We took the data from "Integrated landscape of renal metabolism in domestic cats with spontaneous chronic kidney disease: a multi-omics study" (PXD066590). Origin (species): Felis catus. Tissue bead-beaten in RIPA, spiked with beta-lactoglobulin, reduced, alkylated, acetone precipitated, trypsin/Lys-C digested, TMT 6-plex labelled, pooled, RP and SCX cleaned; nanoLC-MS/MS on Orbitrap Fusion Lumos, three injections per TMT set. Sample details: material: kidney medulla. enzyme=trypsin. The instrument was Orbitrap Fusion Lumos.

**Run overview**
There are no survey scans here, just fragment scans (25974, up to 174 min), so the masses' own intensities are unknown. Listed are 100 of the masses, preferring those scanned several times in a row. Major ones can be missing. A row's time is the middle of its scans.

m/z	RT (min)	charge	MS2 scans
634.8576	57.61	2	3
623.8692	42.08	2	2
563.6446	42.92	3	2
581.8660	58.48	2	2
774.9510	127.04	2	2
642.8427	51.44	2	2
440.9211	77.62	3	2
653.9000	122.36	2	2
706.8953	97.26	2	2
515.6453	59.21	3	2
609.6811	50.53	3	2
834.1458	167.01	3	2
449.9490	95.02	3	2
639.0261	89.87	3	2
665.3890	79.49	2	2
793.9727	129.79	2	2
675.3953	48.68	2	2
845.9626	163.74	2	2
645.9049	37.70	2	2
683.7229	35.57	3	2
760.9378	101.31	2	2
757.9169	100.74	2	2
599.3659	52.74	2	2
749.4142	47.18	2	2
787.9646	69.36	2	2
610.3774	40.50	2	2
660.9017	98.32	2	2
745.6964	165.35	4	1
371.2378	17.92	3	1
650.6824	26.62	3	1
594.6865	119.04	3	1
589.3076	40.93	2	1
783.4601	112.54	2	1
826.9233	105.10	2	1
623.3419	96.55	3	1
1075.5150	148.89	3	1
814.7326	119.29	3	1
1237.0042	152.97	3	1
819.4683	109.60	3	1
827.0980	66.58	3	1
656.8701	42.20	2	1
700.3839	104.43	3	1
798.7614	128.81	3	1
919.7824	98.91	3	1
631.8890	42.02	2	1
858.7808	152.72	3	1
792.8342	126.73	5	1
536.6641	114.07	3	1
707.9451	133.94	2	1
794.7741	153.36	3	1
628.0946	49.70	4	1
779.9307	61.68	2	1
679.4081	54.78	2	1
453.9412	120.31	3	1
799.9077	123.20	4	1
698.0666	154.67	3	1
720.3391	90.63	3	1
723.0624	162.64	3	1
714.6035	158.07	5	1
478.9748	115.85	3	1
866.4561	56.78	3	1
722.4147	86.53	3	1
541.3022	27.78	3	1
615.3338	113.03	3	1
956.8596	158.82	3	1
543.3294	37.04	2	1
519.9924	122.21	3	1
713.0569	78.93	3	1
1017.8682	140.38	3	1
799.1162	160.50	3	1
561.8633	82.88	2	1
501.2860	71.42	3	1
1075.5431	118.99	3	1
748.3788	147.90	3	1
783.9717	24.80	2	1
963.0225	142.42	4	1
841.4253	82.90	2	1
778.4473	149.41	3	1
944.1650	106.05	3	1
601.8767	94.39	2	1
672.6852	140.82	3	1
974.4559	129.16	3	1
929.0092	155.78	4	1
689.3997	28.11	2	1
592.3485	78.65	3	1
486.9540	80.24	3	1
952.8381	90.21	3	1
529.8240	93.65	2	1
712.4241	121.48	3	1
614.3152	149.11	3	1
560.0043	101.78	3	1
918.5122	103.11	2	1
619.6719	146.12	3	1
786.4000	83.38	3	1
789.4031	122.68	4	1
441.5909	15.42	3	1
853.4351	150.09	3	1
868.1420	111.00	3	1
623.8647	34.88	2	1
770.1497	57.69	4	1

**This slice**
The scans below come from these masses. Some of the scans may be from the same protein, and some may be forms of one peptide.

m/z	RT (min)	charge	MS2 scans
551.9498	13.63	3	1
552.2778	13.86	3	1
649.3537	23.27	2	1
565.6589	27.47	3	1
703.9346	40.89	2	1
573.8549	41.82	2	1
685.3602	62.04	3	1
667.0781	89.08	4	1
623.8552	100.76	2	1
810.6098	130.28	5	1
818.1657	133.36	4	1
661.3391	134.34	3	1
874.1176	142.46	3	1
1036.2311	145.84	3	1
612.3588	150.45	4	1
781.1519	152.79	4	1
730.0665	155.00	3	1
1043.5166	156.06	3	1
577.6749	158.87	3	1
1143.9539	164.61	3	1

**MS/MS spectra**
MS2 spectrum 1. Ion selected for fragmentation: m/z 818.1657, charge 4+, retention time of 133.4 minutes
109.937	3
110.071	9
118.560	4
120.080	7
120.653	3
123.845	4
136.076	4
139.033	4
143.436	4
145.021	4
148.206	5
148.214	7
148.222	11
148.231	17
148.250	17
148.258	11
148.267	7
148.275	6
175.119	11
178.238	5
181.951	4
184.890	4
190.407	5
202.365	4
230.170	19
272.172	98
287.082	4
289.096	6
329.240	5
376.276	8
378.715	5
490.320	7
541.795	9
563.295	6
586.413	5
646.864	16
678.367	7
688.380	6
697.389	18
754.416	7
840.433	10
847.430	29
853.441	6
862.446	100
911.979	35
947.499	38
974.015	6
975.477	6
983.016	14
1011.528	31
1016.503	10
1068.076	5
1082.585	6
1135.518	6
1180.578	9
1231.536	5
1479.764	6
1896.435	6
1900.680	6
Hits:
#1 (tmt)-VYADRFTPLTNTDVAAGLC(cam)QPYLSDPR | confident, 99%
Marked peaks:
109.937	3	n/a
110.071	9	n/a
118.560	4	n/a
120.080	7	immonium F
120.653	3	n/a
123.845	4	n/a
136.076	4	immonium Y
139.033	4	n/a
143.436	4	n/a
145.021	4	n/a
148.206	5	n/a
148.214	7	n/a
148.222	11	n/a
148.231	17	n/a
148.250	17	n/a
148.258	11	n/a
148.267	7	n/a
148.275	6	n/a
175.119	11	y1
178.238	5	n/a
181.951	4	n/a
184.890	4	n/a
190.407	5	n/a
202.365	4	n/a
230.170	19	intact tag
272.172	98	y2
287.082	4	n/a
289.096	6	int C(cam)Q
329.240	5	b1
376.276	8	n/a
378.715	5	n/a
490.320	7	n/a
541.795	9	b7^2+
563.295	6	n/a
586.413	5	n/a
646.864	16	b9^2+
678.367	7	b4
688.380	6	b10-H2O^2+
697.389	18	b10^2+
754.416	7	b11^2+
840.433	10	n/a
847.430	29	y7
853.441	6	b13-H2O^2+
862.446	100	b13^2+
911.979	35	b14^2+
947.499	38	b15^2+
974.015	6	b16-H2O^2+
975.477	6	n/a
983.016	14	b16^2+
1011.528	31	b17^2+
1016.503	10	n/a
1068.076	5	b18^2+
1082.585	6	b7
1135.518	6	y9
1180.578	9	n/a
1231.536	5	n/a
1479.764	6	n/a
1896.435	6	n/a
1900.680	6	n/a

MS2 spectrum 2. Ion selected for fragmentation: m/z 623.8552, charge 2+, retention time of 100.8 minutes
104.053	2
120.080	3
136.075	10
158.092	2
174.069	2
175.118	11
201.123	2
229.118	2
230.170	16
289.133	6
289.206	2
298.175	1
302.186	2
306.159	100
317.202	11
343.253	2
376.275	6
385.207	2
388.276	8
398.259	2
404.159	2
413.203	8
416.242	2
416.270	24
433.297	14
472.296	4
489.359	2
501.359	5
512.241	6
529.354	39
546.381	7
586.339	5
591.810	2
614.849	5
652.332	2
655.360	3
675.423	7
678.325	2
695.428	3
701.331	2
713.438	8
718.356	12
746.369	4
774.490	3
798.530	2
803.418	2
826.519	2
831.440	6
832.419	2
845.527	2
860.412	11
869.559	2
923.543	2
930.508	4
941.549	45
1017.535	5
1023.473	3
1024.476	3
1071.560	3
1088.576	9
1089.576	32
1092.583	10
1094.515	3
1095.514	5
Hits:
#1 (tmt)-SVLPSLDMR | confident, 99%
Marked peaks:
104.053	2	immonium M
120.080	3	n/a
136.075	10	n/a
158.092	2	y1-NH3
174.069	2	n/a
175.118	11	y1
201.123	2	int SL
229.118	2	int LD
230.170	16	intact tag
289.133	6	y2-NH3
289.206	2	a1
298.175	1	int LPS
302.186	2	n/a
306.159	100	y2
317.202	11	b1
343.253	2	n/a
376.275	6	n/a
385.207	2	n/a
388.276	8	a2
398.259	2	b2-H2O
404.159	2	y3-NH3
413.203	8	int PSLD
416.242	2	n/a
416.270	24	b2
433.297	14	n/a
472.296	4	n/a
489.359	2	n/a
501.359	5	a3
512.241	6	n/a
529.354	39	b3
546.381	7	n/a
586.339	5	n/a
591.810	2	n/a
614.849	5	precursor-H2O^2+
652.332	2	n/a
655.360	3	n/a
675.423	7	n/a
678.325	2	n/a
695.428	3	b5-H2O
701.331	2	y6-NH3
713.438	8	b5
718.356	12	y6
746.369	4	n/a
774.490	3	n/a
798.530	2	a6
803.418	2	n/a
826.519	2	b6
831.440	6	y7
832.419	2	n/a
845.527	2	n/a
860.412	11	n/a
869.559	2	n/a
923.543	2	b7-H2O
930.508	4	y8
941.549	45	b7
1017.535	5	n/a
1023.473	3	n/a
1024.476	3	n/a
1071.560	3	n/a
1088.576	9	n/a
1089.576	32	n/a
1092.583	10	n/a
1094.515	3	n/a
1095.514	5	n/a

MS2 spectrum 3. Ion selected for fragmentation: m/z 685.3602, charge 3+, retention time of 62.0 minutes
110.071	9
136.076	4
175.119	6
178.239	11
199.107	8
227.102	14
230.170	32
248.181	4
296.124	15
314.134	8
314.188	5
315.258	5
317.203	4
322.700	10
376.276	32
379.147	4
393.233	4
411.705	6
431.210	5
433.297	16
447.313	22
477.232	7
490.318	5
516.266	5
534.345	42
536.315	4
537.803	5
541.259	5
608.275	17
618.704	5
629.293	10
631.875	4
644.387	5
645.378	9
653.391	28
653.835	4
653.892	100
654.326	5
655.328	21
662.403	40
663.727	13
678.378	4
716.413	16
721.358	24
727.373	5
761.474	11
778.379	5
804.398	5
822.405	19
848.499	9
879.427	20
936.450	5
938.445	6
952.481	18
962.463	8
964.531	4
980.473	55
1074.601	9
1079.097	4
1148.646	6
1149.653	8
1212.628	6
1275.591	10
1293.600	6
Hits:
#1 (tmt)-SC(cam)MLTGTPESVQSAK(tmt) | confident, 99%
Marked peaks:
110.071	9	n/a
136.076	4	n/a
175.119	6	n/a
178.239	11	n/a
199.107	8	int TP
227.102	14	int PE
230.170	32	intact tag
248.181	4	n/a
296.124	15	int PES-H2O
314.134	8	int PES
314.188	5	n/a
315.258	5	n/a
317.203	4	b1
322.700	10	y4-H2O^2+
376.276	32	y1
379.147	4	n/a
393.233	4	n/a
411.705	6	n/a
431.210	5	n/a
433.297	16	n/a
447.313	22	y2
477.232	7	b2
490.318	5	n/a
516.266	5	n/a
534.345	42	y3
536.315	4	n/a
537.803	5	y8^2+
541.259	5	int PESVQ
608.275	17	b3
618.704	5	n/a
629.293	10	n/a
631.875	4	n/a
644.387	5	y4-H2O
645.378	9	y4-NH3
653.391	28	n/a
653.835	4	n/a
653.892	100	n/a
654.326	5	n/a
655.328	21	n/a
662.403	40	y4
663.727	13	n/a
678.378	4	n/a
716.413	16	n/a
721.358	24	b4
727.373	5	n/a
761.474	11	y5
778.379	5	n/a
804.398	5	b5-H2O
822.405	19	b5
848.499	9	y6
879.427	20	b6
936.450	5	n/a
938.445	6	n/a
952.481	18	a7
962.463	8	b7-H2O
964.531	4	n/a
980.473	55	b7
1074.601	9	y8
1079.097	4	n/a
1148.646	6	n/a
1149.653	8	n/a
1212.628	6	n/a
1275.591	10	b10-H2O
1293.600	6	b10

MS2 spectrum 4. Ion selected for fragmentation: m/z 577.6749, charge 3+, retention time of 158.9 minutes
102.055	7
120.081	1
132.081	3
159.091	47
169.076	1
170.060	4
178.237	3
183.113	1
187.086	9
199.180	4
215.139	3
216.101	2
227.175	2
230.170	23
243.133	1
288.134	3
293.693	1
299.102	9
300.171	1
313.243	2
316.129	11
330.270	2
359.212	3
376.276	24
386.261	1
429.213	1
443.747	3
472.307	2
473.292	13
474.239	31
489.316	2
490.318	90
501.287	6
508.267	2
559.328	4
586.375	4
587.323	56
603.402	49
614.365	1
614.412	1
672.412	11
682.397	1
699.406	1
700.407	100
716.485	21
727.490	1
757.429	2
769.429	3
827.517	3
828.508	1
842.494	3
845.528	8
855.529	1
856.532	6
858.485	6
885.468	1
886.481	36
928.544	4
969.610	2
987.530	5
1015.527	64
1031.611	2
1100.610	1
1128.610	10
Hits:
#1 (tmt)-EDLIWELLNK(tmt) | confident, 99%
Marked peaks:
102.055	7	immonium E
120.081	1	n/a
132.081	3	n/a
159.091	47	immonium W
169.076	1	n/a
170.060	4	n/a
178.237	3	n/a
183.113	1	n/a
187.086	9	n/a
199.180	4	int LI-CO
215.139	3	int EL-CO
216.101	2	n/a
227.175	2	int LI
230.170	23	intact tag
243.133	1	int EL
288.134	3	int WE-CO
293.693	1	y3-NH3^2+
299.102	9	n/a
300.171	1	int IW
313.243	2	n/a
316.129	11	int WE
330.270	2	n/a
359.212	3	b1
376.276	24	y1
386.261	1	n/a
429.213	1	int IWE
443.747	3	n/a
472.307	2	y2-H2O
473.292	13	y2-NH3
474.239	31	b2
489.316	2	n/a
490.318	90	y2
501.287	6	n/a
508.267	2	n/a
559.328	4	a3
586.375	4	y3-NH3
587.323	56	b3
603.402	49	y3
614.365	1	n/a
614.412	1	n/a
672.412	11	a4
682.397	1	b4-H2O
699.406	1	n/a
700.407	100	b4
716.485	21	y4
727.490	1	n/a
757.429	2	n/a
769.429	3	n/a
827.517	3	y5-H2O
828.508	1	y5-NH3
842.494	3	n/a
845.528	8	y5
855.529	1	n/a
856.532	6	n/a
858.485	6	a5
885.468	1	n/a
886.481	36	b5
928.544	4	n/a
969.610	2	n/a
987.530	5	a6
1015.527	64	b6
1031.611	2	y6
1100.610	1	a7
1128.610	10	b7

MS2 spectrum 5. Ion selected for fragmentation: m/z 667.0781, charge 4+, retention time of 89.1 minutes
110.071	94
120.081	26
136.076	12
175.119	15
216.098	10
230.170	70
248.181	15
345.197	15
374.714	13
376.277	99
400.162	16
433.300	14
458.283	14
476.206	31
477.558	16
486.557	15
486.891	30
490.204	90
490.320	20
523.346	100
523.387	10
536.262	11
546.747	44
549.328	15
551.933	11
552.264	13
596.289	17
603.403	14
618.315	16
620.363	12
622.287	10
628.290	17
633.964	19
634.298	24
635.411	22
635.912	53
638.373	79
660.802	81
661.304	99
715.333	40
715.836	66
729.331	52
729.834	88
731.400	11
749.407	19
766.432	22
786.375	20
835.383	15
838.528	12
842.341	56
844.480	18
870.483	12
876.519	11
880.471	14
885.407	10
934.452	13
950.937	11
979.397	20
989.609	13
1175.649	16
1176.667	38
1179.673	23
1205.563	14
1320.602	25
Hits:
#1 (tmt)-YC(cam)C(cam)EHLLDHITNNQDFK(tmt) | confident, 99%
Marked peaks:
110.071	94	immonium H
120.081	26	immonium F
136.076	12	immonium Y
175.119	15	n/a
216.098	10	int TN
230.170	70	intact tag
248.181	15	n/a
345.197	15	n/a
374.714	13	y4-H2O^2+
376.277	99	y1
400.162	16	n/a
433.300	14	n/a
458.283	14	n/a
476.206	31	n/a
477.558	16	n/a
486.557	15	b9^3+
486.891	30	n/a
490.204	90	b5^2+
490.320	20	n/a
523.346	100	y2
523.387	10	n/a
536.262	11	n/a
546.747	44	b6^2+
549.328	15	n/a
551.933	11	n/a
552.264	13	n/a
596.289	17	n/a
603.403	14	n/a
618.315	16	n/a
620.363	12	y3-H2O
622.287	10	n/a
628.290	17	n/a
633.964	19	b13^3+
634.298	24	b13^3+ isotope
635.411	22	n/a
635.912	53	n/a
638.373	79	y3
660.802	81	b8^2+
661.304	99	b8^2+ isotope
715.333	40	n/a
715.836	66	n/a
729.331	52	b9^2+
729.834	88	b9^2+ isotope
731.400	11	n/a
749.407	19	y4-NH3
766.432	22	y4
786.375	20	n/a
835.383	15	n/a
838.528	12	n/a
842.341	56	b4
844.480	18	n/a
870.483	12	n/a
876.519	11	n/a
880.471	14	y5
885.407	10	n/a
934.452	13	n/a
950.937	11	n/a
979.397	20	b5
989.609	13	n/a
1175.649	16	n/a
1176.667	38	n/a
1179.673	23	n/a
1205.563	14	b7
1320.602	25	b8
Looks chimeric with: (tmt)-DIC(cam)LIGGK(tmt), charge 2, m/z 667.40; its peaks: y2 433.300, b2 458.283, y3 490.320, y4 603.403, b3 618.315, b4 731.400, b5 844.480, y6 876.519, y7 989.609

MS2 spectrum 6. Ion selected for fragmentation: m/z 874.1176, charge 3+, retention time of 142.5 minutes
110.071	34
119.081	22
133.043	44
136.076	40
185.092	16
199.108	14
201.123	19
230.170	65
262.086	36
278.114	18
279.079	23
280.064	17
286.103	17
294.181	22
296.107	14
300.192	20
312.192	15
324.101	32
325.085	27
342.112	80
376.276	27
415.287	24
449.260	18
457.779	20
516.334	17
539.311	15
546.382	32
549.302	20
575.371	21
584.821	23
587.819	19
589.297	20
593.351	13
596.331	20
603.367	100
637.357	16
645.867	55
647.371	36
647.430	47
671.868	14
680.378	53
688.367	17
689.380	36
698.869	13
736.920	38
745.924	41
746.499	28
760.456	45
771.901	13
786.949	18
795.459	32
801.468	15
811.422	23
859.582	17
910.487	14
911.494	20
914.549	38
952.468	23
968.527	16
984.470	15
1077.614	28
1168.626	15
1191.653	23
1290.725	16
Hits:
#1 STGK(tmt)PTLYNVSLVLSDTATTC(cam)Y | fairly confident, 90%
Marked peaks:
110.071	34	n/a
119.081	22	n/a
133.043	44	immonium C(cam)
136.076	40	immonium Y
185.092	16	n/a
199.108	14	int PT
201.123	19	int SL
230.170	65	intact tag
262.086	36	int TC(cam)
278.114	18	int YN
279.079	23	n/a
280.064	17	n/a
286.103	17	n/a
294.181	22	int PTL-H2O
296.107	14	n/a
300.192	20	int VSL
312.192	15	int PTL
324.101	32	y2-H2O
325.085	27	n/a
342.112	80	y2
376.276	27	n/a
415.287	24	int GK(tmt)
449.260	18	n/a
457.779	20	b7^2+
516.334	17	int TGK(tmt)
539.311	15	b8^2+
546.382	32	n/a
549.302	20	n/a
575.371	21	a4
584.821	23	n/a
587.819	19	b9-NH3^2+
589.297	20	int PTLYN
593.351	13	n/a
596.331	20	b9^2+
603.367	100	b4
637.357	16	b10-NH3^2+
645.867	55	b10^2+
647.371	36	n/a
647.430	47	n/a
671.868	14	n/a
680.378	53	b11-H2O^2+
688.367	17	int PTLYNV
689.380	36	b11^2+
698.869	13	n/a
736.920	38	b12-H2O^2+
745.924	41	b12^2+
746.499	28	n/a
760.456	45	n/a
771.901	13	n/a
786.949	18	b13-NH3^2+
795.459	32	b13^2+
801.468	15	b6
811.422	23	y20^3+
859.582	17	n/a
910.487	14	n/a
911.494	20	n/a
914.549	38	b7
952.468	23	n/a
968.527	16	n/a
984.470	15	n/a
1077.614	28	b8
1168.626	15	n/a
1191.653	23	b9
1290.725	16	b10

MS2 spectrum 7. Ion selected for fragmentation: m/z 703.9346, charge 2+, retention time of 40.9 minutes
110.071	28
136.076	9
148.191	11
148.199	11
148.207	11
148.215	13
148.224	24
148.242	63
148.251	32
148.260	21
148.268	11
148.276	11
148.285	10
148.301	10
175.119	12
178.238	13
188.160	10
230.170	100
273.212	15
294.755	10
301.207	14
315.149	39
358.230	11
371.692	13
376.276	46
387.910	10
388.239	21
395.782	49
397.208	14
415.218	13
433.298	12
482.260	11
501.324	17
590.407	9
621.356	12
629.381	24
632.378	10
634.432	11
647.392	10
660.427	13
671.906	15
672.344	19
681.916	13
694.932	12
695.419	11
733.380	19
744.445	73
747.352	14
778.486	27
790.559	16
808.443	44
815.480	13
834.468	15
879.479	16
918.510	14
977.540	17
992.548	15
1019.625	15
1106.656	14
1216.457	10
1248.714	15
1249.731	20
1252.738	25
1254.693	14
Hits:
#1 (tmt)-ASLQSTTLK(tmt) | confident, 99%
Marked peaks:
110.071	28	n/a
136.076	9	n/a
148.191	11	n/a
148.199	11	n/a
148.207	11	n/a
148.215	13	n/a
148.224	24	n/a
148.242	63	n/a
148.251	32	n/a
148.260	21	n/a
148.268	11	n/a
148.276	11	n/a
148.285	10	n/a
148.301	10	n/a
175.119	12	n/a
178.238	13	n/a
188.160	10	n/a
230.170	100	intact tag
273.212	15	a1
294.755	10	n/a
301.207	14	b1
315.149	39	n/a
358.230	11	n/a
371.692	13	n/a
376.276	46	y1
387.910	10	n/a
388.239	21	b2
395.782	49	n/a
397.208	14	n/a
415.218	13	n/a
433.298	12	n/a
482.260	11	n/a
501.324	17	b3
590.407	9	y3
621.356	12	n/a
629.381	24	b4
632.378	10	n/a
634.432	11	n/a
647.392	10	n/a
660.427	13	n/a
671.906	15	n/a
672.344	19	n/a
681.916	13	n/a
694.932	12	precursor-H2O^2+
695.419	11	precursor-NH3^2+
733.380	19	n/a
744.445	73	n/a
747.352	14	n/a
778.486	27	y5
790.559	16	n/a
808.443	44	n/a
815.480	13	n/a
834.468	15	n/a
879.479	16	n/a
918.510	14	b7
977.540	17	n/a
992.548	15	n/a
1019.625	15	y7
1106.656	14	y8
1216.457	10	n/a
1248.714	15	n/a
1249.731	20	n/a
1252.738	25	n/a
1254.693	14	n/a

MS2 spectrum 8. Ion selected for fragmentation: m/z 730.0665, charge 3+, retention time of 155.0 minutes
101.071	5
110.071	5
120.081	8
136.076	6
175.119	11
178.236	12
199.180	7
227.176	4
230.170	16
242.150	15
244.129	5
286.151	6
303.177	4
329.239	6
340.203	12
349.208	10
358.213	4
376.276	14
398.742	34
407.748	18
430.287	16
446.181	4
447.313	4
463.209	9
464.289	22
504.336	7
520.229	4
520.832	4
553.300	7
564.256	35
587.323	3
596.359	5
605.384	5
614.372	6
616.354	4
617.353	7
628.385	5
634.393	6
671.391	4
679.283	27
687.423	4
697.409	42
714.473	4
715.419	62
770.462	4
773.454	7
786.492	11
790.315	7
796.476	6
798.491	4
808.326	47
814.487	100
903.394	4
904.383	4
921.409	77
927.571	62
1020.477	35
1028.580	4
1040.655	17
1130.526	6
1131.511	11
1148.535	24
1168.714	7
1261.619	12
Hits:
#1 (tmt)-VTPSTVLLQVLEDTC(cam)QR | confident, 99%
Marked peaks:
101.071	5	immonium Q
110.071	5	n/a
120.081	8	n/a
136.076	6	n/a
175.119	11	y1
178.236	12	n/a
199.180	7	int LL-CO
227.176	4	int LL
230.170	16	intact tag
242.150	15	int LQ
244.129	5	n/a
286.151	6	y2-NH3
303.177	4	y2
329.239	6	b1
340.203	12	n/a
349.208	10	n/a
358.213	4	n/a
376.276	14	n/a
398.742	34	n/a
407.748	18	n/a
430.287	16	b2
446.181	4	y3-NH3
447.313	4	n/a
463.209	9	y3
464.289	22	n/a
504.336	7	n/a
520.229	4	n/a
520.832	4	n/a
553.300	7	n/a
564.256	35	y4
587.323	3	n/a
596.359	5	b4-H2O
605.384	5	n/a
614.372	6	b4
616.354	4	n/a
617.353	7	n/a
628.385	5	n/a
634.393	6	n/a
671.391	4	n/a
679.283	27	y5
687.423	4	a5
697.409	42	b5-H2O
714.473	4	n/a
715.419	62	b5
770.462	4	n/a
773.454	7	n/a
786.492	11	a6
790.315	7	y6-H2O
796.476	6	b6-H2O
798.491	4	n/a
808.326	47	y6
814.487	100	b6
903.394	4	y7-H2O
904.383	4	y7-NH3
921.409	77	y7
927.571	62	b7
1020.477	35	y8
1028.580	4	n/a
1040.655	17	b8
1130.526	6	y9-H2O
1131.511	11	y9-NH3
1148.535	24	y9
1168.714	7	b9
1261.619	12	y10

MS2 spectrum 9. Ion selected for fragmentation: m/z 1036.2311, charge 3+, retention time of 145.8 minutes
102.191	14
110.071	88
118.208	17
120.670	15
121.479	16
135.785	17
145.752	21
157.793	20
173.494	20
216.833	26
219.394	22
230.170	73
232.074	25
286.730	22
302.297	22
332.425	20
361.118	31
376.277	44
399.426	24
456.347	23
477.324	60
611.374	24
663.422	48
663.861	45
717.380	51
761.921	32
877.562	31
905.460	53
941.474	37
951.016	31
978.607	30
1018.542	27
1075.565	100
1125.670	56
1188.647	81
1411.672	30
Hits:
#1 (tmt)-MQLDSTIGIHPVC(cam)AEVFTTLSVTK(tmt) as its M+1 isotope | confident, 99%
Marked peaks:
102.191	14	n/a
110.071	88	immonium H
118.208	17	n/a
120.670	15	n/a
121.479	16	n/a
135.785	17	n/a
145.752	21	n/a
157.793	20	n/a
173.494	20	n/a
216.833	26	n/a
219.394	22	n/a
230.170	73	intact tag
232.074	25	int C(cam)A
286.730	22	n/a
302.297	22	n/a
332.425	20	n/a
361.118	31	int C(cam)AE
376.277	44	y1
399.426	24	n/a
456.347	23	n/a
477.324	60	y2
611.374	24	n/a
663.422	48	y4
663.861	45	n/a
717.380	51	b4
761.921	32	n/a
877.562	31	y6
905.460	53	b6
941.474	37	b15^2+
951.016	31	n/a
978.607	30	y7
1018.542	27	b7
1075.565	100	b8
1125.670	56	y8
1188.647	81	b9
1411.672	30	n/a

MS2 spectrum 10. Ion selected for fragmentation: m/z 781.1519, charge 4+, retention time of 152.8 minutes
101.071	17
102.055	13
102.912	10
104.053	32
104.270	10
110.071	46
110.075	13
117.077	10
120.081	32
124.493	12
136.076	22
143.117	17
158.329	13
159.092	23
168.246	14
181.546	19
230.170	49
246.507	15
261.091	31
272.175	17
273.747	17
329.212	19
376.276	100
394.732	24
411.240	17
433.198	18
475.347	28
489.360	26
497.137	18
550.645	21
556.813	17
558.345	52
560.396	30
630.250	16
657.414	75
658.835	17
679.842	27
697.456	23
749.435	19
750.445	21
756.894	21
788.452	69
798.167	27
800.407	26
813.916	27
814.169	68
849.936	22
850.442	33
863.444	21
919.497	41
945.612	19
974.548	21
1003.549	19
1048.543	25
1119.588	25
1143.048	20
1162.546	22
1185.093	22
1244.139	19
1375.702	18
Hits:
#1 (tmt)-SQIVMMEASAENILQQDFC(cam)HAIK(tmt) | confident, 99%
Marked peaks:
101.071	17	immonium Q
102.055	13	immonium E
102.912	10	n/a
104.053	32	immonium M
104.270	10	n/a
110.071	46	immonium H
110.075	13	n/a
117.077	10	n/a
120.081	32	immonium F
124.493	12	n/a
136.076	22	n/a
143.117	17	n/a
158.329	13	n/a
159.092	23	n/a
168.246	14	n/a
181.546	19	n/a
230.170	49	intact tag
246.507	15	n/a
261.091	31	int ME
272.175	17	n/a
273.747	17	n/a
329.212	19	n/a
376.276	100	y1
394.732	24	n/a
411.240	17	n/a
433.198	18	n/a
475.347	28	n/a
489.360	26	y2
497.137	18	n/a
550.645	21	n/a
556.813	17	n/a
558.345	52	b3
560.396	30	y3
630.250	16	n/a
657.414	75	b4
658.835	17	n/a
679.842	27	y9-NH3^2+
697.456	23	y4
749.435	19	n/a
750.445	21	n/a
756.894	21	n/a
788.452	69	b5
798.167	27	n/a
800.407	26	n/a
813.916	27	n/a
814.169	68	n/a
849.936	22	n/a
850.442	33	n/a
863.444	21	n/a
919.497	41	b6
945.612	19	n/a
974.548	21	n/a
1003.549	19	n/a
1048.543	25	b7
1119.588	25	b8
1143.048	20	n/a
1162.546	22	n/a
1185.093	22	n/a
1244.139	19	n/a
1375.702	18	y9

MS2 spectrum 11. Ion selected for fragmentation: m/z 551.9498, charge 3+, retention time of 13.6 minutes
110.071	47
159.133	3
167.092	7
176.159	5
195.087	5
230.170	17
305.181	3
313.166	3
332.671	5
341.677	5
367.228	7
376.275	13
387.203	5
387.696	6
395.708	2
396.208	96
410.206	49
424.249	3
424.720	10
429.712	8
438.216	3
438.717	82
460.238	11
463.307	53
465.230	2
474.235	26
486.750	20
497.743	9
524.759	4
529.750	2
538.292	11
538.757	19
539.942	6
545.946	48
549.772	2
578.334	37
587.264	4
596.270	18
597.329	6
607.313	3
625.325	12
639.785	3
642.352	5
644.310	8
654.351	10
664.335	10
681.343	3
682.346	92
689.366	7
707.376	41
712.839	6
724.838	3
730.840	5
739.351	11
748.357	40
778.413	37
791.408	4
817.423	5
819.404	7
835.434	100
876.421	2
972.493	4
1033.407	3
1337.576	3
Hits:
#1 (tmt)-HGNSGHGAEDSK(tmt) | confident, 99%
Marked peaks:
110.071	47	immonium H
159.133	3	n/a
167.092	7	int GH-CO
176.159	5	n/a
195.087	5	int GH
230.170	17	intact tag
305.181	3	n/a
313.166	3	b4^2+
332.671	5	b5-H2O^2+
341.677	5	b5^2+
367.228	7	b1
376.275	13	y1
387.203	5	n/a
387.696	6	n/a
395.708	2	n/a
396.208	96	n/a
410.206	49	b6^2+
424.249	3	b2
424.720	10	n/a
429.712	8	b7-H2O^2+
438.216	3	n/a
438.717	82	b7^2+
460.238	11	n/a
463.307	53	y2
465.230	2	b8-H2O^2+
474.235	26	b8^2+
486.750	20	y7^2+
497.743	9	n/a
524.759	4	n/a
529.750	2	b9-H2O^2+
538.292	11	b3
538.757	19	b9^2+
539.942	6	n/a
545.946	48	precursor-H2O^3+
549.772	2	y9-H2O^2+
578.334	37	y3
587.264	4	b10-H2O^2+
596.270	18	b10^2+
597.329	6	a4
607.313	3	b4-H2O
625.325	12	b4
639.785	3	b11^2+
642.352	5	n/a
644.310	8	y11^2+
654.351	10	a5
664.335	10	b5-H2O
681.343	3	n/a
682.346	92	b5
689.366	7	y4-H2O
707.376	41	y4
712.839	6	n/a
724.838	3	n/a
730.840	5	n/a
739.351	11	n/a
748.357	40	n/a
778.413	37	y5
791.408	4	a6
817.423	5	y6-H2O
819.404	7	b6
835.434	100	y6
876.421	2	b7
972.493	4	y7
1033.407	3	n/a
1337.576	3	n/a

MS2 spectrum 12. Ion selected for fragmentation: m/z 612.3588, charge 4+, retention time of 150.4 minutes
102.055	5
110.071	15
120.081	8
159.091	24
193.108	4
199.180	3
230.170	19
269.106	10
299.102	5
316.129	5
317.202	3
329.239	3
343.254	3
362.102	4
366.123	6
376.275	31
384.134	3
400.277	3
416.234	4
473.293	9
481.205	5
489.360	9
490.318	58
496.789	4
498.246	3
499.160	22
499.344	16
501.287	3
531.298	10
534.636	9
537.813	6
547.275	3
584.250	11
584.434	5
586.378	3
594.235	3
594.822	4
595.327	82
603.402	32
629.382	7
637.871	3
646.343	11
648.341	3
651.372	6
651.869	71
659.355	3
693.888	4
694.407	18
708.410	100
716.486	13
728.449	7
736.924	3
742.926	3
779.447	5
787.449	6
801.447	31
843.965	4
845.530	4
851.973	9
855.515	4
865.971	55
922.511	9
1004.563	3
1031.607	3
Against scan 4, this peptide measures about 715.40 Da heavier. Recurring here: that scan's y1, y2, y3, y4, y5 and y6.
Hits:
#1 (tmt)-SVDGK(tmt)EDLIWELLNK(tmt) | confident, 99%
Marked peaks:
102.055	5	immonium E
110.071	15	n/a
120.081	8	n/a
159.091	24	immonium W
193.108	4	n/a
199.180	3	n/a
230.170	19	intact tag
269.106	10	n/a
299.102	5	n/a
316.129	5	int WE
317.202	3	b1
329.239	3	n/a
343.254	3	n/a
362.102	4	n/a
366.123	6	n/a
376.275	31	y1
384.134	3	n/a
400.277	3	n/a
416.234	4	n/a
473.293	9	b5^2+
481.205	5	n/a
489.360	9	n/a
490.318	58	y2
496.789	4	n/a
498.246	3	n/a
499.160	22	n/a
499.344	16	n/a
501.287	3	n/a
531.298	10	b3
534.636	9	n/a
537.813	6	b6^2+
547.275	3	n/a
584.250	11	n/a
584.434	5	n/a
586.378	3	y3-NH3
594.235	3	n/a
594.822	4	n/a
595.327	82	b7^2+
603.402	32	y3
629.382	7	int VDGK(tmt)
637.871	3	n/a
646.343	11	n/a
648.341	3	n/a
651.372	6	n/a
651.869	71	b8^2+
659.355	3	int DGK(tmt)E
693.888	4	n/a
694.407	18	n/a
708.410	100	b9^2+
716.486	13	y4
728.449	7	n/a
736.924	3	n/a
742.926	3	n/a
779.447	5	n/a
787.449	6	n/a
801.447	31	b10^2+
843.965	4	n/a
845.530	4	y5
851.973	9	n/a
855.515	4	n/a
865.971	55	b11^2+
922.511	9	b12^2+
1004.563	3	n/a
1031.607	3	y6

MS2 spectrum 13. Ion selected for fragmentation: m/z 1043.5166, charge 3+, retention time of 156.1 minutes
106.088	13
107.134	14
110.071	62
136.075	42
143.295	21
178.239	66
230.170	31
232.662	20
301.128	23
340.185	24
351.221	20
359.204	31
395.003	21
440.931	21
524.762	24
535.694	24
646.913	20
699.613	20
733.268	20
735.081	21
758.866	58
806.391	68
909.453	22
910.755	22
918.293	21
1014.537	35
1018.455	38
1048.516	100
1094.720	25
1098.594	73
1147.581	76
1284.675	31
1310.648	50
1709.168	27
Hits:
#1 (tmt)-FGEENIEVYHSYFWPLEWTIPSR | fairly confident, 90%
Marked peaks:
106.088	13	n/a
107.134	14	n/a
110.071	62	immonium H
136.075	42	immonium Y
143.295	21	n/a
178.239	66	n/a
230.170	31	intact tag
232.662	20	n/a
301.128	23	int YH
340.185	24	int PLE
351.221	20	n/a
359.204	31	y3
395.003	21	n/a
440.931	21	n/a
524.762	24	n/a
535.694	24	n/a
646.913	20	n/a
699.613	20	n/a
733.268	20	n/a
735.081	21	n/a
758.866	58	b11-H2O^2+
806.391	68	b5
909.453	22	n/a
910.755	22	n/a
918.293	21	n/a
1014.537	35	n/a
1018.455	38	n/a
1048.516	100	b7
1094.720	25	n/a
1098.594	73	y9
1147.581	76	b8
1284.675	31	y10
1310.648	50	b9
1709.168	27	n/a

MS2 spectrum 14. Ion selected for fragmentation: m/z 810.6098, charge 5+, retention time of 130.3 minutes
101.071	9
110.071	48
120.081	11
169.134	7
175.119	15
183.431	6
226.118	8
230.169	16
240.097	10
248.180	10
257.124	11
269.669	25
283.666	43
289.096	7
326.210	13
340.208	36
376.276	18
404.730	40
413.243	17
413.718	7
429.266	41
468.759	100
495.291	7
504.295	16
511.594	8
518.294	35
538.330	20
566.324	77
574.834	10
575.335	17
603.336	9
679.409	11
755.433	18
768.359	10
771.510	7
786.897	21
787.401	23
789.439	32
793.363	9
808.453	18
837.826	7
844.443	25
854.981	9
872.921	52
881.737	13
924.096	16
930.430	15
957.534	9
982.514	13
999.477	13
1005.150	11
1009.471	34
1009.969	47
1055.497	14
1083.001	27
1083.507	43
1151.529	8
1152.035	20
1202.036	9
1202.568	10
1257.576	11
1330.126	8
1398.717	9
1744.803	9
Hits:
#1 (tmt)-AQHLEQVLLQQQTHFGTN(deam)GDK(tmt)C(cam)PSEFC(cam)LFR as its M+1 isotope | fairly confident, 90%
Marked peaks:
101.071	9	immonium Q
110.071	48	immonium H
120.081	11	immonium F
169.134	7	n/a
175.119	15	y1
183.431	6	n/a
226.118	8	n/a
230.169	16	intact tag
240.097	10	n/a
248.180	10	n/a
257.124	11	int QQ
269.669	25	n/a
283.666	43	b3^2+
289.096	7	n/a
326.210	13	n/a
340.208	36	b4^2+
376.276	18	n/a
404.730	40	b5^2+
413.243	17	n/a
413.718	7	n/a
429.266	41	b2
468.759	100	b6^2+
495.291	7	n/a
504.295	16	n/a
511.594	8	n/a
518.294	35	b7^2+
538.330	20	a3
566.324	77	b3
574.834	10	b8^2+
575.335	17	b8^2+ isotope
603.336	9	n/a
679.409	11	b4
755.433	18	n/a
768.359	10	n/a
771.510	7	n/a
786.897	21	y10^2+
787.401	23	y10^2+ isotope
789.439	32	n/a
793.363	9	n/a
808.453	18	b5
837.826	7	n/a
844.443	25	n/a
854.981	9	n/a
872.921	52	y12^2+
881.737	13	n/a
924.096	16	n/a
930.430	15	y13^2+
957.534	9	n/a
982.514	13	n/a
999.477	13	n/a
1005.150	11	y23^3+
1009.471	34	y15^2+
1009.969	47	y15^2+ isotope
1055.497	14	y8
1083.001	27	y16^2+
1083.507	43	y16^2+ isotope
1151.529	8	y17^2+
1152.035	20	y17^2+ isotope
1202.036	9	n/a
1202.568	10	n/a
1257.576	11	y19-NH3^2+
1330.126	8	y20^2+
1398.717	9	n/a
1744.803	9	n/a

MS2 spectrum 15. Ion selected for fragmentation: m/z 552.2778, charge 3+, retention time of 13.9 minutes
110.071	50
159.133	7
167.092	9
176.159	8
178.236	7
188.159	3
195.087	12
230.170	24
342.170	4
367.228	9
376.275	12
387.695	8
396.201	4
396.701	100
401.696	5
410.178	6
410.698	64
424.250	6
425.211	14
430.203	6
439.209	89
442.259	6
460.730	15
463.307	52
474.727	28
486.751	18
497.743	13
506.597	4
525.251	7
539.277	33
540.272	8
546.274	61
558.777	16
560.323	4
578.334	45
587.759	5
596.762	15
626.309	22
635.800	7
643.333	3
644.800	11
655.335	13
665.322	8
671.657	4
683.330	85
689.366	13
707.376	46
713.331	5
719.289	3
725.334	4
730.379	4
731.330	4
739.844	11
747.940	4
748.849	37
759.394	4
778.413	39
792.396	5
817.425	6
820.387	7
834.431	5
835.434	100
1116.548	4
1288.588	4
Against scan 11, the neutral mass is about 0.98 Da heavier. Recurring here: that scan's b2, y1, y2, y3, y4, y5, y6 and y7^2+. Shifted by that mass, divided by the ion's charge: that scan's b3 to 539.277, b4 to 626.309, b5 to 683.330, b5^2+ to 342.170, b6 to 820.387.
Hits:
#1 (tmt)-HGN(deam)SGHGAEDSK(tmt) | confident, 99%
Marked peaks:
110.071	50	immonium H
159.133	7	n/a
167.092	9	int GH-CO
176.159	8	n/a
178.236	7	n/a
188.159	3	n/a
195.087	12	int GH
230.170	24	intact tag
342.170	4	b5^2+
367.228	9	b1
376.275	12	y1
387.695	8	n/a
396.201	4	n/a
396.701	100	n/a
401.696	5	b6-H2O^2+
410.178	6	n/a
410.698	64	b6^2+
424.250	6	b2
425.211	14	n/a
430.203	6	b7-H2O^2+
439.209	89	b7^2+
442.259	6	n/a
460.730	15	n/a
463.307	52	y2
474.727	28	b8^2+
486.751	18	y7^2+
497.743	13	n/a
506.597	4	n/a
525.251	7	n/a
539.277	33	b3
540.272	8	n/a
546.274	61	precursor-H2O^3+
558.777	16	y9^2+
560.323	4	y3-H2O
578.334	45	y3
587.759	5	b10-H2O^2+
596.762	15	b10^2+
626.309	22	b4
635.800	7	y11-H2O^2+
643.333	3	n/a
644.800	11	y11^2+
655.335	13	a5
665.322	8	b5-H2O
671.657	4	n/a
683.330	85	b5
689.366	13	y4-H2O
707.376	46	y4
713.331	5	n/a
719.289	3	n/a
725.334	4	n/a
730.379	4	n/a
731.330	4	n/a
739.844	11	n/a
747.940	4	n/a
748.849	37	n/a
759.394	4	n/a
778.413	39	y5
792.396	5	a6
817.425	6	y6-H2O
820.387	7	b6
834.431	5	n/a
835.434	100	y6
1116.548	4	y9
1288.588	4	y11

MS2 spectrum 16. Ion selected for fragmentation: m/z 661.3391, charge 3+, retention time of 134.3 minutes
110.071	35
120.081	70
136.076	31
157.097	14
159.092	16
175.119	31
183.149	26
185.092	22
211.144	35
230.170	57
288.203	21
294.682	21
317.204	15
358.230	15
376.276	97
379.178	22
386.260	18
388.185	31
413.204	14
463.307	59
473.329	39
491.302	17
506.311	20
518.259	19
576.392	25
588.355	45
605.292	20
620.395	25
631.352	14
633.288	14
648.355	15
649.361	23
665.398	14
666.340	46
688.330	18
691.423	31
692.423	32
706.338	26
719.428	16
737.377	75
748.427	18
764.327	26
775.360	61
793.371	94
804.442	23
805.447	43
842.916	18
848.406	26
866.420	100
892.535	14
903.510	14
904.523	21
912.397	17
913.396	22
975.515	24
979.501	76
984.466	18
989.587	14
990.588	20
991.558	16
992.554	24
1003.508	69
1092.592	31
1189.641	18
Hits:
#1 (tmt)-QC(cam)STSPLLEAC(cam)AFLR | confident, 99%
Marked peaks:
110.071	35	n/a
120.081	70	immonium F
136.076	31	n/a
157.097	14	int SP-CO
159.092	16	n/a
175.119	31	y1
183.149	26	int PL-CO
185.092	22	int SP
211.144	35	int PL
230.170	57	intact tag
288.203	21	y2
294.682	21	n/a
317.204	15	n/a
358.230	15	b1
376.276	97	n/a
379.178	22	n/a
386.260	18	n/a
388.185	31	n/a
413.204	14	n/a
463.307	59	n/a
473.329	39	n/a
491.302	17	n/a
506.311	20	y4
518.259	19	b2
576.392	25	n/a
588.355	45	n/a
605.292	20	b3
620.395	25	n/a
631.352	14	n/a
633.288	14	n/a
648.355	15	n/a
649.361	23	n/a
665.398	14	n/a
666.340	46	y5
688.330	18	b4-H2O
691.423	31	n/a
692.423	32	n/a
706.338	26	b4
719.428	16	n/a
737.377	75	y6
748.427	18	n/a
764.327	26	n/a
775.360	61	b5-H2O
793.371	94	b5
804.442	23	n/a
805.447	43	n/a
842.916	18	n/a
848.406	26	y7-H2O
866.420	100	y7
892.535	14	n/a
903.510	14	n/a
904.523	21	n/a
912.397	17	n/a
913.396	22	n/a
975.515	24	a7
979.501	76	y8
984.466	18	n/a
989.587	14	n/a
990.588	20	n/a
991.558	16	n/a
992.554	24	n/a
1003.508	69	b7
1092.592	31	y9
1189.641	18	y10
Looks chimeric with: (tmt)-SPFSVGVSPSLDLSK(tmt), charge 3, m/z 660.05; its peaks: y1 376.276, y2 463.307, y3 576.392, b4 648.355, y4 691.423, b6 804.442, b7 903.510

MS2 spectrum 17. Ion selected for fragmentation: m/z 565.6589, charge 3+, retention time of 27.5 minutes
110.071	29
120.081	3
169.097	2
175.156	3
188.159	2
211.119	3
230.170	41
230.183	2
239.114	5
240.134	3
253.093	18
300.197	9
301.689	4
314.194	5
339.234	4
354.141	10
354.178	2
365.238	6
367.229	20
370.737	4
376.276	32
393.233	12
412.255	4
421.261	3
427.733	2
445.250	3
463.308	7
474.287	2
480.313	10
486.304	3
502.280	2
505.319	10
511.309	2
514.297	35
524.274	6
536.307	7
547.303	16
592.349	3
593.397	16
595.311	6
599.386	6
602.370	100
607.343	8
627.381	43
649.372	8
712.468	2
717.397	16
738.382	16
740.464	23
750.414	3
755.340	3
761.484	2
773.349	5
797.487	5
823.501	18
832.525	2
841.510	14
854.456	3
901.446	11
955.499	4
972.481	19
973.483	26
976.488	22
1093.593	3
Hits:
#1 (tmt)-HFIITHDPEK(tmt) | confident, 99%
Marked peaks:
110.071	29	immonium H
120.081	3	immonium F
169.097	2	n/a
175.156	3	n/a
188.159	2	n/a
211.119	3	int TH-CO
230.170	41	intact tag
230.183	2	n/a
239.114	5	int TH
240.134	3	n/a
253.093	18	int HD
300.197	9	n/a
301.689	4	y3^2+
314.194	5	b3^2+
339.234	4	a1
354.141	10	int THD
354.178	2	n/a
365.238	6	n/a
367.229	20	b1
370.737	4	b4^2+
376.276	32	y1
393.233	12	n/a
412.255	4	b5-H2O^2+
421.261	3	b5^2+
427.733	2	y5^2+
445.250	3	n/a
463.308	7	n/a
474.287	2	n/a
480.313	10	n/a
486.304	3	a2
502.280	2	n/a
505.319	10	y2
511.309	2	n/a
514.297	35	b2
524.274	6	n/a
536.307	7	n/a
547.303	16	b7^2+
592.349	3	n/a
593.397	16	n/a
595.311	6	n/a
599.386	6	a3
602.370	100	y3
607.343	8	n/a
627.381	43	b3
649.372	8	n/a
712.468	2	a4
717.397	16	y4
738.382	16	n/a
740.464	23	b4
750.414	3	n/a
755.340	3	n/a
761.484	2	n/a
773.349	5	n/a
797.487	5	n/a
823.501	18	b5-H2O
832.525	2	n/a
841.510	14	b5
854.456	3	y5
901.446	11	n/a
955.499	4	y6
972.481	19	n/a
973.483	26	n/a
976.488	22	n/a
1093.593	3	b7
Looks chimeric with: (tmt)-HLIPAANTGESK(tmt), charge 3, m/z 566.00; its peaks: y2 463.308, b2 480.313, y3 592.349, b3 593.397, y4 649.372, y5 750.414, b5 761.484, b6 832.525

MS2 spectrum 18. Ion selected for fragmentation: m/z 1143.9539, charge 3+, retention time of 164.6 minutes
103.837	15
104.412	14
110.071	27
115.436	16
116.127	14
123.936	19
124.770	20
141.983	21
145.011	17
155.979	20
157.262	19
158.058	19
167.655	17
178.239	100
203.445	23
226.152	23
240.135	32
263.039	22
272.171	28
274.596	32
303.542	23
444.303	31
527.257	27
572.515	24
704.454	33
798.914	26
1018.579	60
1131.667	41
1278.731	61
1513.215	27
Hits:
#1 (tmt)-LTLFQADLFPAALVHFGAEEPTGLFLEPR as its M+1 isotope | tentative, 60%
Marked peaks:
103.837	15	n/a
104.412	14	n/a
110.071	27	immonium H
115.436	16	n/a
116.127	14	n/a
123.936	19	n/a
124.770	20	n/a
141.983	21	n/a
145.011	17	n/a
155.979	20	n/a
157.262	19	n/a
158.058	19	n/a
167.655	17	n/a
178.239	100	n/a
203.445	23	n/a
226.152	23	n/a
240.135	32	int PAA
263.039	22	n/a
272.171	28	y2
274.596	32	n/a
303.542	23	n/a
444.303	31	b2
527.257	27	n/a
572.515	24	n/a
704.454	33	b4
798.914	26	n/a
1018.579	60	b7
1131.667	41	b8
1278.731	61	b9
1513.215	27	n/a

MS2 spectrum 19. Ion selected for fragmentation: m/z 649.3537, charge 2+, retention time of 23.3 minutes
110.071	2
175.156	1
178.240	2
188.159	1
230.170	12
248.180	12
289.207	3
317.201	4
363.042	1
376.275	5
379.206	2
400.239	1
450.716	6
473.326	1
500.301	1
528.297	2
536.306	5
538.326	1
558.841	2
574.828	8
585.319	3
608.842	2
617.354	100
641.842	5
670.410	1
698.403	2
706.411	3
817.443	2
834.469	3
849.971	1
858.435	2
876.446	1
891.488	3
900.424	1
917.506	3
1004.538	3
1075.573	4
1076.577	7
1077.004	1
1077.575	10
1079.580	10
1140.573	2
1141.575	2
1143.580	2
Hits:
#1 (tmt)-SM(ox)AINC(cam)K(tmt) | fairly confident, 90%
Marked peaks:
110.071	2	n/a
175.156	1	n/a
178.240	2	n/a
188.159	1	n/a
230.170	12	intact tag
248.180	12	n/a
289.207	3	a1
317.201	4	b1
363.042	1	n/a
376.275	5	y1
379.206	2	n/a
400.239	1	b2-CH4SO
450.716	6	n/a
473.326	1	n/a
500.301	1	n/a
528.297	2	n/a
536.306	5	y2
538.326	1	n/a
558.841	2	n/a
574.828	8	n/a
585.319	3	n/a
608.842	2	n/a
617.354	100	precursor-CH4SO^2+
641.842	5	n/a
670.410	1	n/a
698.403	2	b5-CH4SO
706.411	3	n/a
817.443	2	y5-NH3
834.469	3	y5
849.971	1	n/a
858.435	2	b6-CH4SO
876.446	1	n/a
891.488	3	n/a
900.424	1	n/a
917.506	3	y6-CH4SO
1004.538	3	n/a
1075.573	4	n/a
1076.577	7	n/a
1077.004	1	n/a
1077.575	10	n/a
1079.580	10	n/a
1140.573	2	n/a
1141.575	2	n/a
1143.580	2	n/a

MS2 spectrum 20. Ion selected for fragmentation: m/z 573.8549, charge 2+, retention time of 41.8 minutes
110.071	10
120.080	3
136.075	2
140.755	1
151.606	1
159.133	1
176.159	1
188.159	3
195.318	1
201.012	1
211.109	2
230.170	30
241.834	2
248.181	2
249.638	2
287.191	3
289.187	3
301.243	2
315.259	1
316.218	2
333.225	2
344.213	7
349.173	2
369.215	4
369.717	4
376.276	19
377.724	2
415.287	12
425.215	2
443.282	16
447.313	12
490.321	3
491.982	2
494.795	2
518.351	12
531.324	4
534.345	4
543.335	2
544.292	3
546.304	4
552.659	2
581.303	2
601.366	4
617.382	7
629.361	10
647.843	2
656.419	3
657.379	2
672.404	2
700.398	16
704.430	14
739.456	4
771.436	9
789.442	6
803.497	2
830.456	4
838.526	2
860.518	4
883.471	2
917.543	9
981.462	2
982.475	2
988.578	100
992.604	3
Hits:
#1 (tmt)-GGVWAAK(tmt) | confident, 99%
Marked peaks:
110.071	10	n/a
120.080	3	n/a
136.075	2	n/a
140.755	1	n/a
151.606	1	n/a
159.133	1	n/a
176.159	1	n/a
188.159	3	n/a
195.318	1	n/a
201.012	1	n/a
211.109	2	n/a
230.170	30	intact tag
241.834	2	n/a
248.181	2	n/a
249.638	2	n/a
287.191	3	b1
289.187	3	n/a
301.243	2	n/a
315.259	1	n/a
316.218	2	a2
333.225	2	n/a
344.213	7	b2
349.173	2	n/a
369.215	4	n/a
369.717	4	n/a
376.276	19	y1
377.724	2	n/a
415.287	12	a3
425.215	2	n/a
443.282	16	b3
447.313	12	y2
490.321	3	n/a
491.982	2	n/a
494.795	2	n/a
518.351	12	y3
531.324	4	n/a
534.345	4	n/a
543.335	2	n/a
544.292	3	n/a
546.304	4	n/a
552.659	2	n/a
581.303	2	n/a
601.366	4	a4
617.382	7	n/a
629.361	10	b4
647.843	2	n/a
656.419	3	n/a
657.379	2	n/a
672.404	2	a5
700.398	16	b5
704.430	14	y4
739.456	4	n/a
771.436	9	b6
789.442	6	n/a
803.497	2	y5
830.456	4	n/a
838.526	2	n/a
860.518	4	y6
883.471	2	n/a
917.543	9	n/a
981.462	2	n/a
982.475	2	n/a
988.578	100	n/a
992.604	3	n/a

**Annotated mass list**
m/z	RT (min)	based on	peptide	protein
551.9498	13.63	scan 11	(tmt)-HGNSGHGAEDSK(tmt)	SAA1
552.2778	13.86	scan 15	(tmt)-HGN(deam)SGHGAEDSK(tmt)	SAA1
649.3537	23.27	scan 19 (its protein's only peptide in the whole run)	(tmt)-SM(ox)AINC(cam)K(tmt)	TTN (rests on one peptide)
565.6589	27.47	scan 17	(tmt)-HFIITHDPEK(tmt)	DAO
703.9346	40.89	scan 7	(tmt)-ASLQSTTLK(tmt)	ASPSCR1
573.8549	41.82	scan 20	(tmt)-GGVWAAK(tmt)	a variant or close relative of SAA1
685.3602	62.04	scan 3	(tmt)-SC(cam)MLTGTPESVQSAK(tmt)	FUBP1
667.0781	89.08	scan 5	(tmt)-YC(cam)C(cam)EHLLDHITNNQDFK(tmt)	RAB21
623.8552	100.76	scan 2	(tmt)-SVLPSLDMR	DAO
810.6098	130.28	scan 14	(tmt)-AQHLEQVLLQQQTHFGTN(deam)GDK(tmt)C(cam)PSEFC(cam)LFR as its M+1 isotope	LTF
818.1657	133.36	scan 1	(tmt)-VYADRFTPLTNTDVAAGLC(cam)QPYLSDPR	DAO
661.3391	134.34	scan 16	(tmt)-QC(cam)STSPLLEAC(cam)AFLR	LTF
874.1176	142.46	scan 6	STGK(tmt)PTLYNVSLVLSDTATTC(cam)Y	Ig-like domain-containing protein (A0ABI7X151)
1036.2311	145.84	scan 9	(tmt)-MQLDSTIGIHPVC(cam)AEVFTTLSVTK(tmt) as its M+1 isotope	TXNRD1
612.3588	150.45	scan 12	(tmt)-SVDGK(tmt)EDLIWELLNK(tmt)	LTF
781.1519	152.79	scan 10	(tmt)-SQIVMMEASAENILQQDFC(cam)HAIK(tmt)	PNPT1
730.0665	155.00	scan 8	(tmt)-VTPSTVLLQVLEDTC(cam)QR	ASPSCR1
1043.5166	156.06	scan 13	(tmt)-FGEENIEVYHSYFWPLEWTIPSR	TXNRD1
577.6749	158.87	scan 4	(tmt)-EDLIWELLNK(tmt)	LTF
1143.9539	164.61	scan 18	(tmt)-LTLFQADLFPAALVHFGAEEPTGLFLEPR as its M+1 isotope (uncertain)	ASPSCR1, if the peptide is right

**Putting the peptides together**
- Scans 1, 2 and 17: 3 peptides of D-amino-acid oxidase (DAO, A0ABI8ACL7). These scans cover residues 25-60 and 312-321 of its 447 residues.
- Scans 4, 12, 14 and 16: 4 peptides of Lactotransferrin (LTF, A0ABI7ZH21). These scans cover residues 278-292, 623-652 and 693-707 of its 708 residues.
- Scans 7 and 8: 2 peptides of UBX domain-containing protein (ASPSCR1, A0ABI7Y2P0). These scans cover residues 26-42 and 149-157 of its 540 residues. Scan 18 may belong here too.
- Scans 9 and 13: 2 peptides of Thioredoxin reductase 1, cytoplasmic (TXNRD1, A0ABI7XWG7). These scans cover residues 559-581 and 628-651 of its 662 residues.
- Scans 11, 15 and 20: 2 peptides of Serum amyloid A protein (SAA1, P19707) or of its close relatives.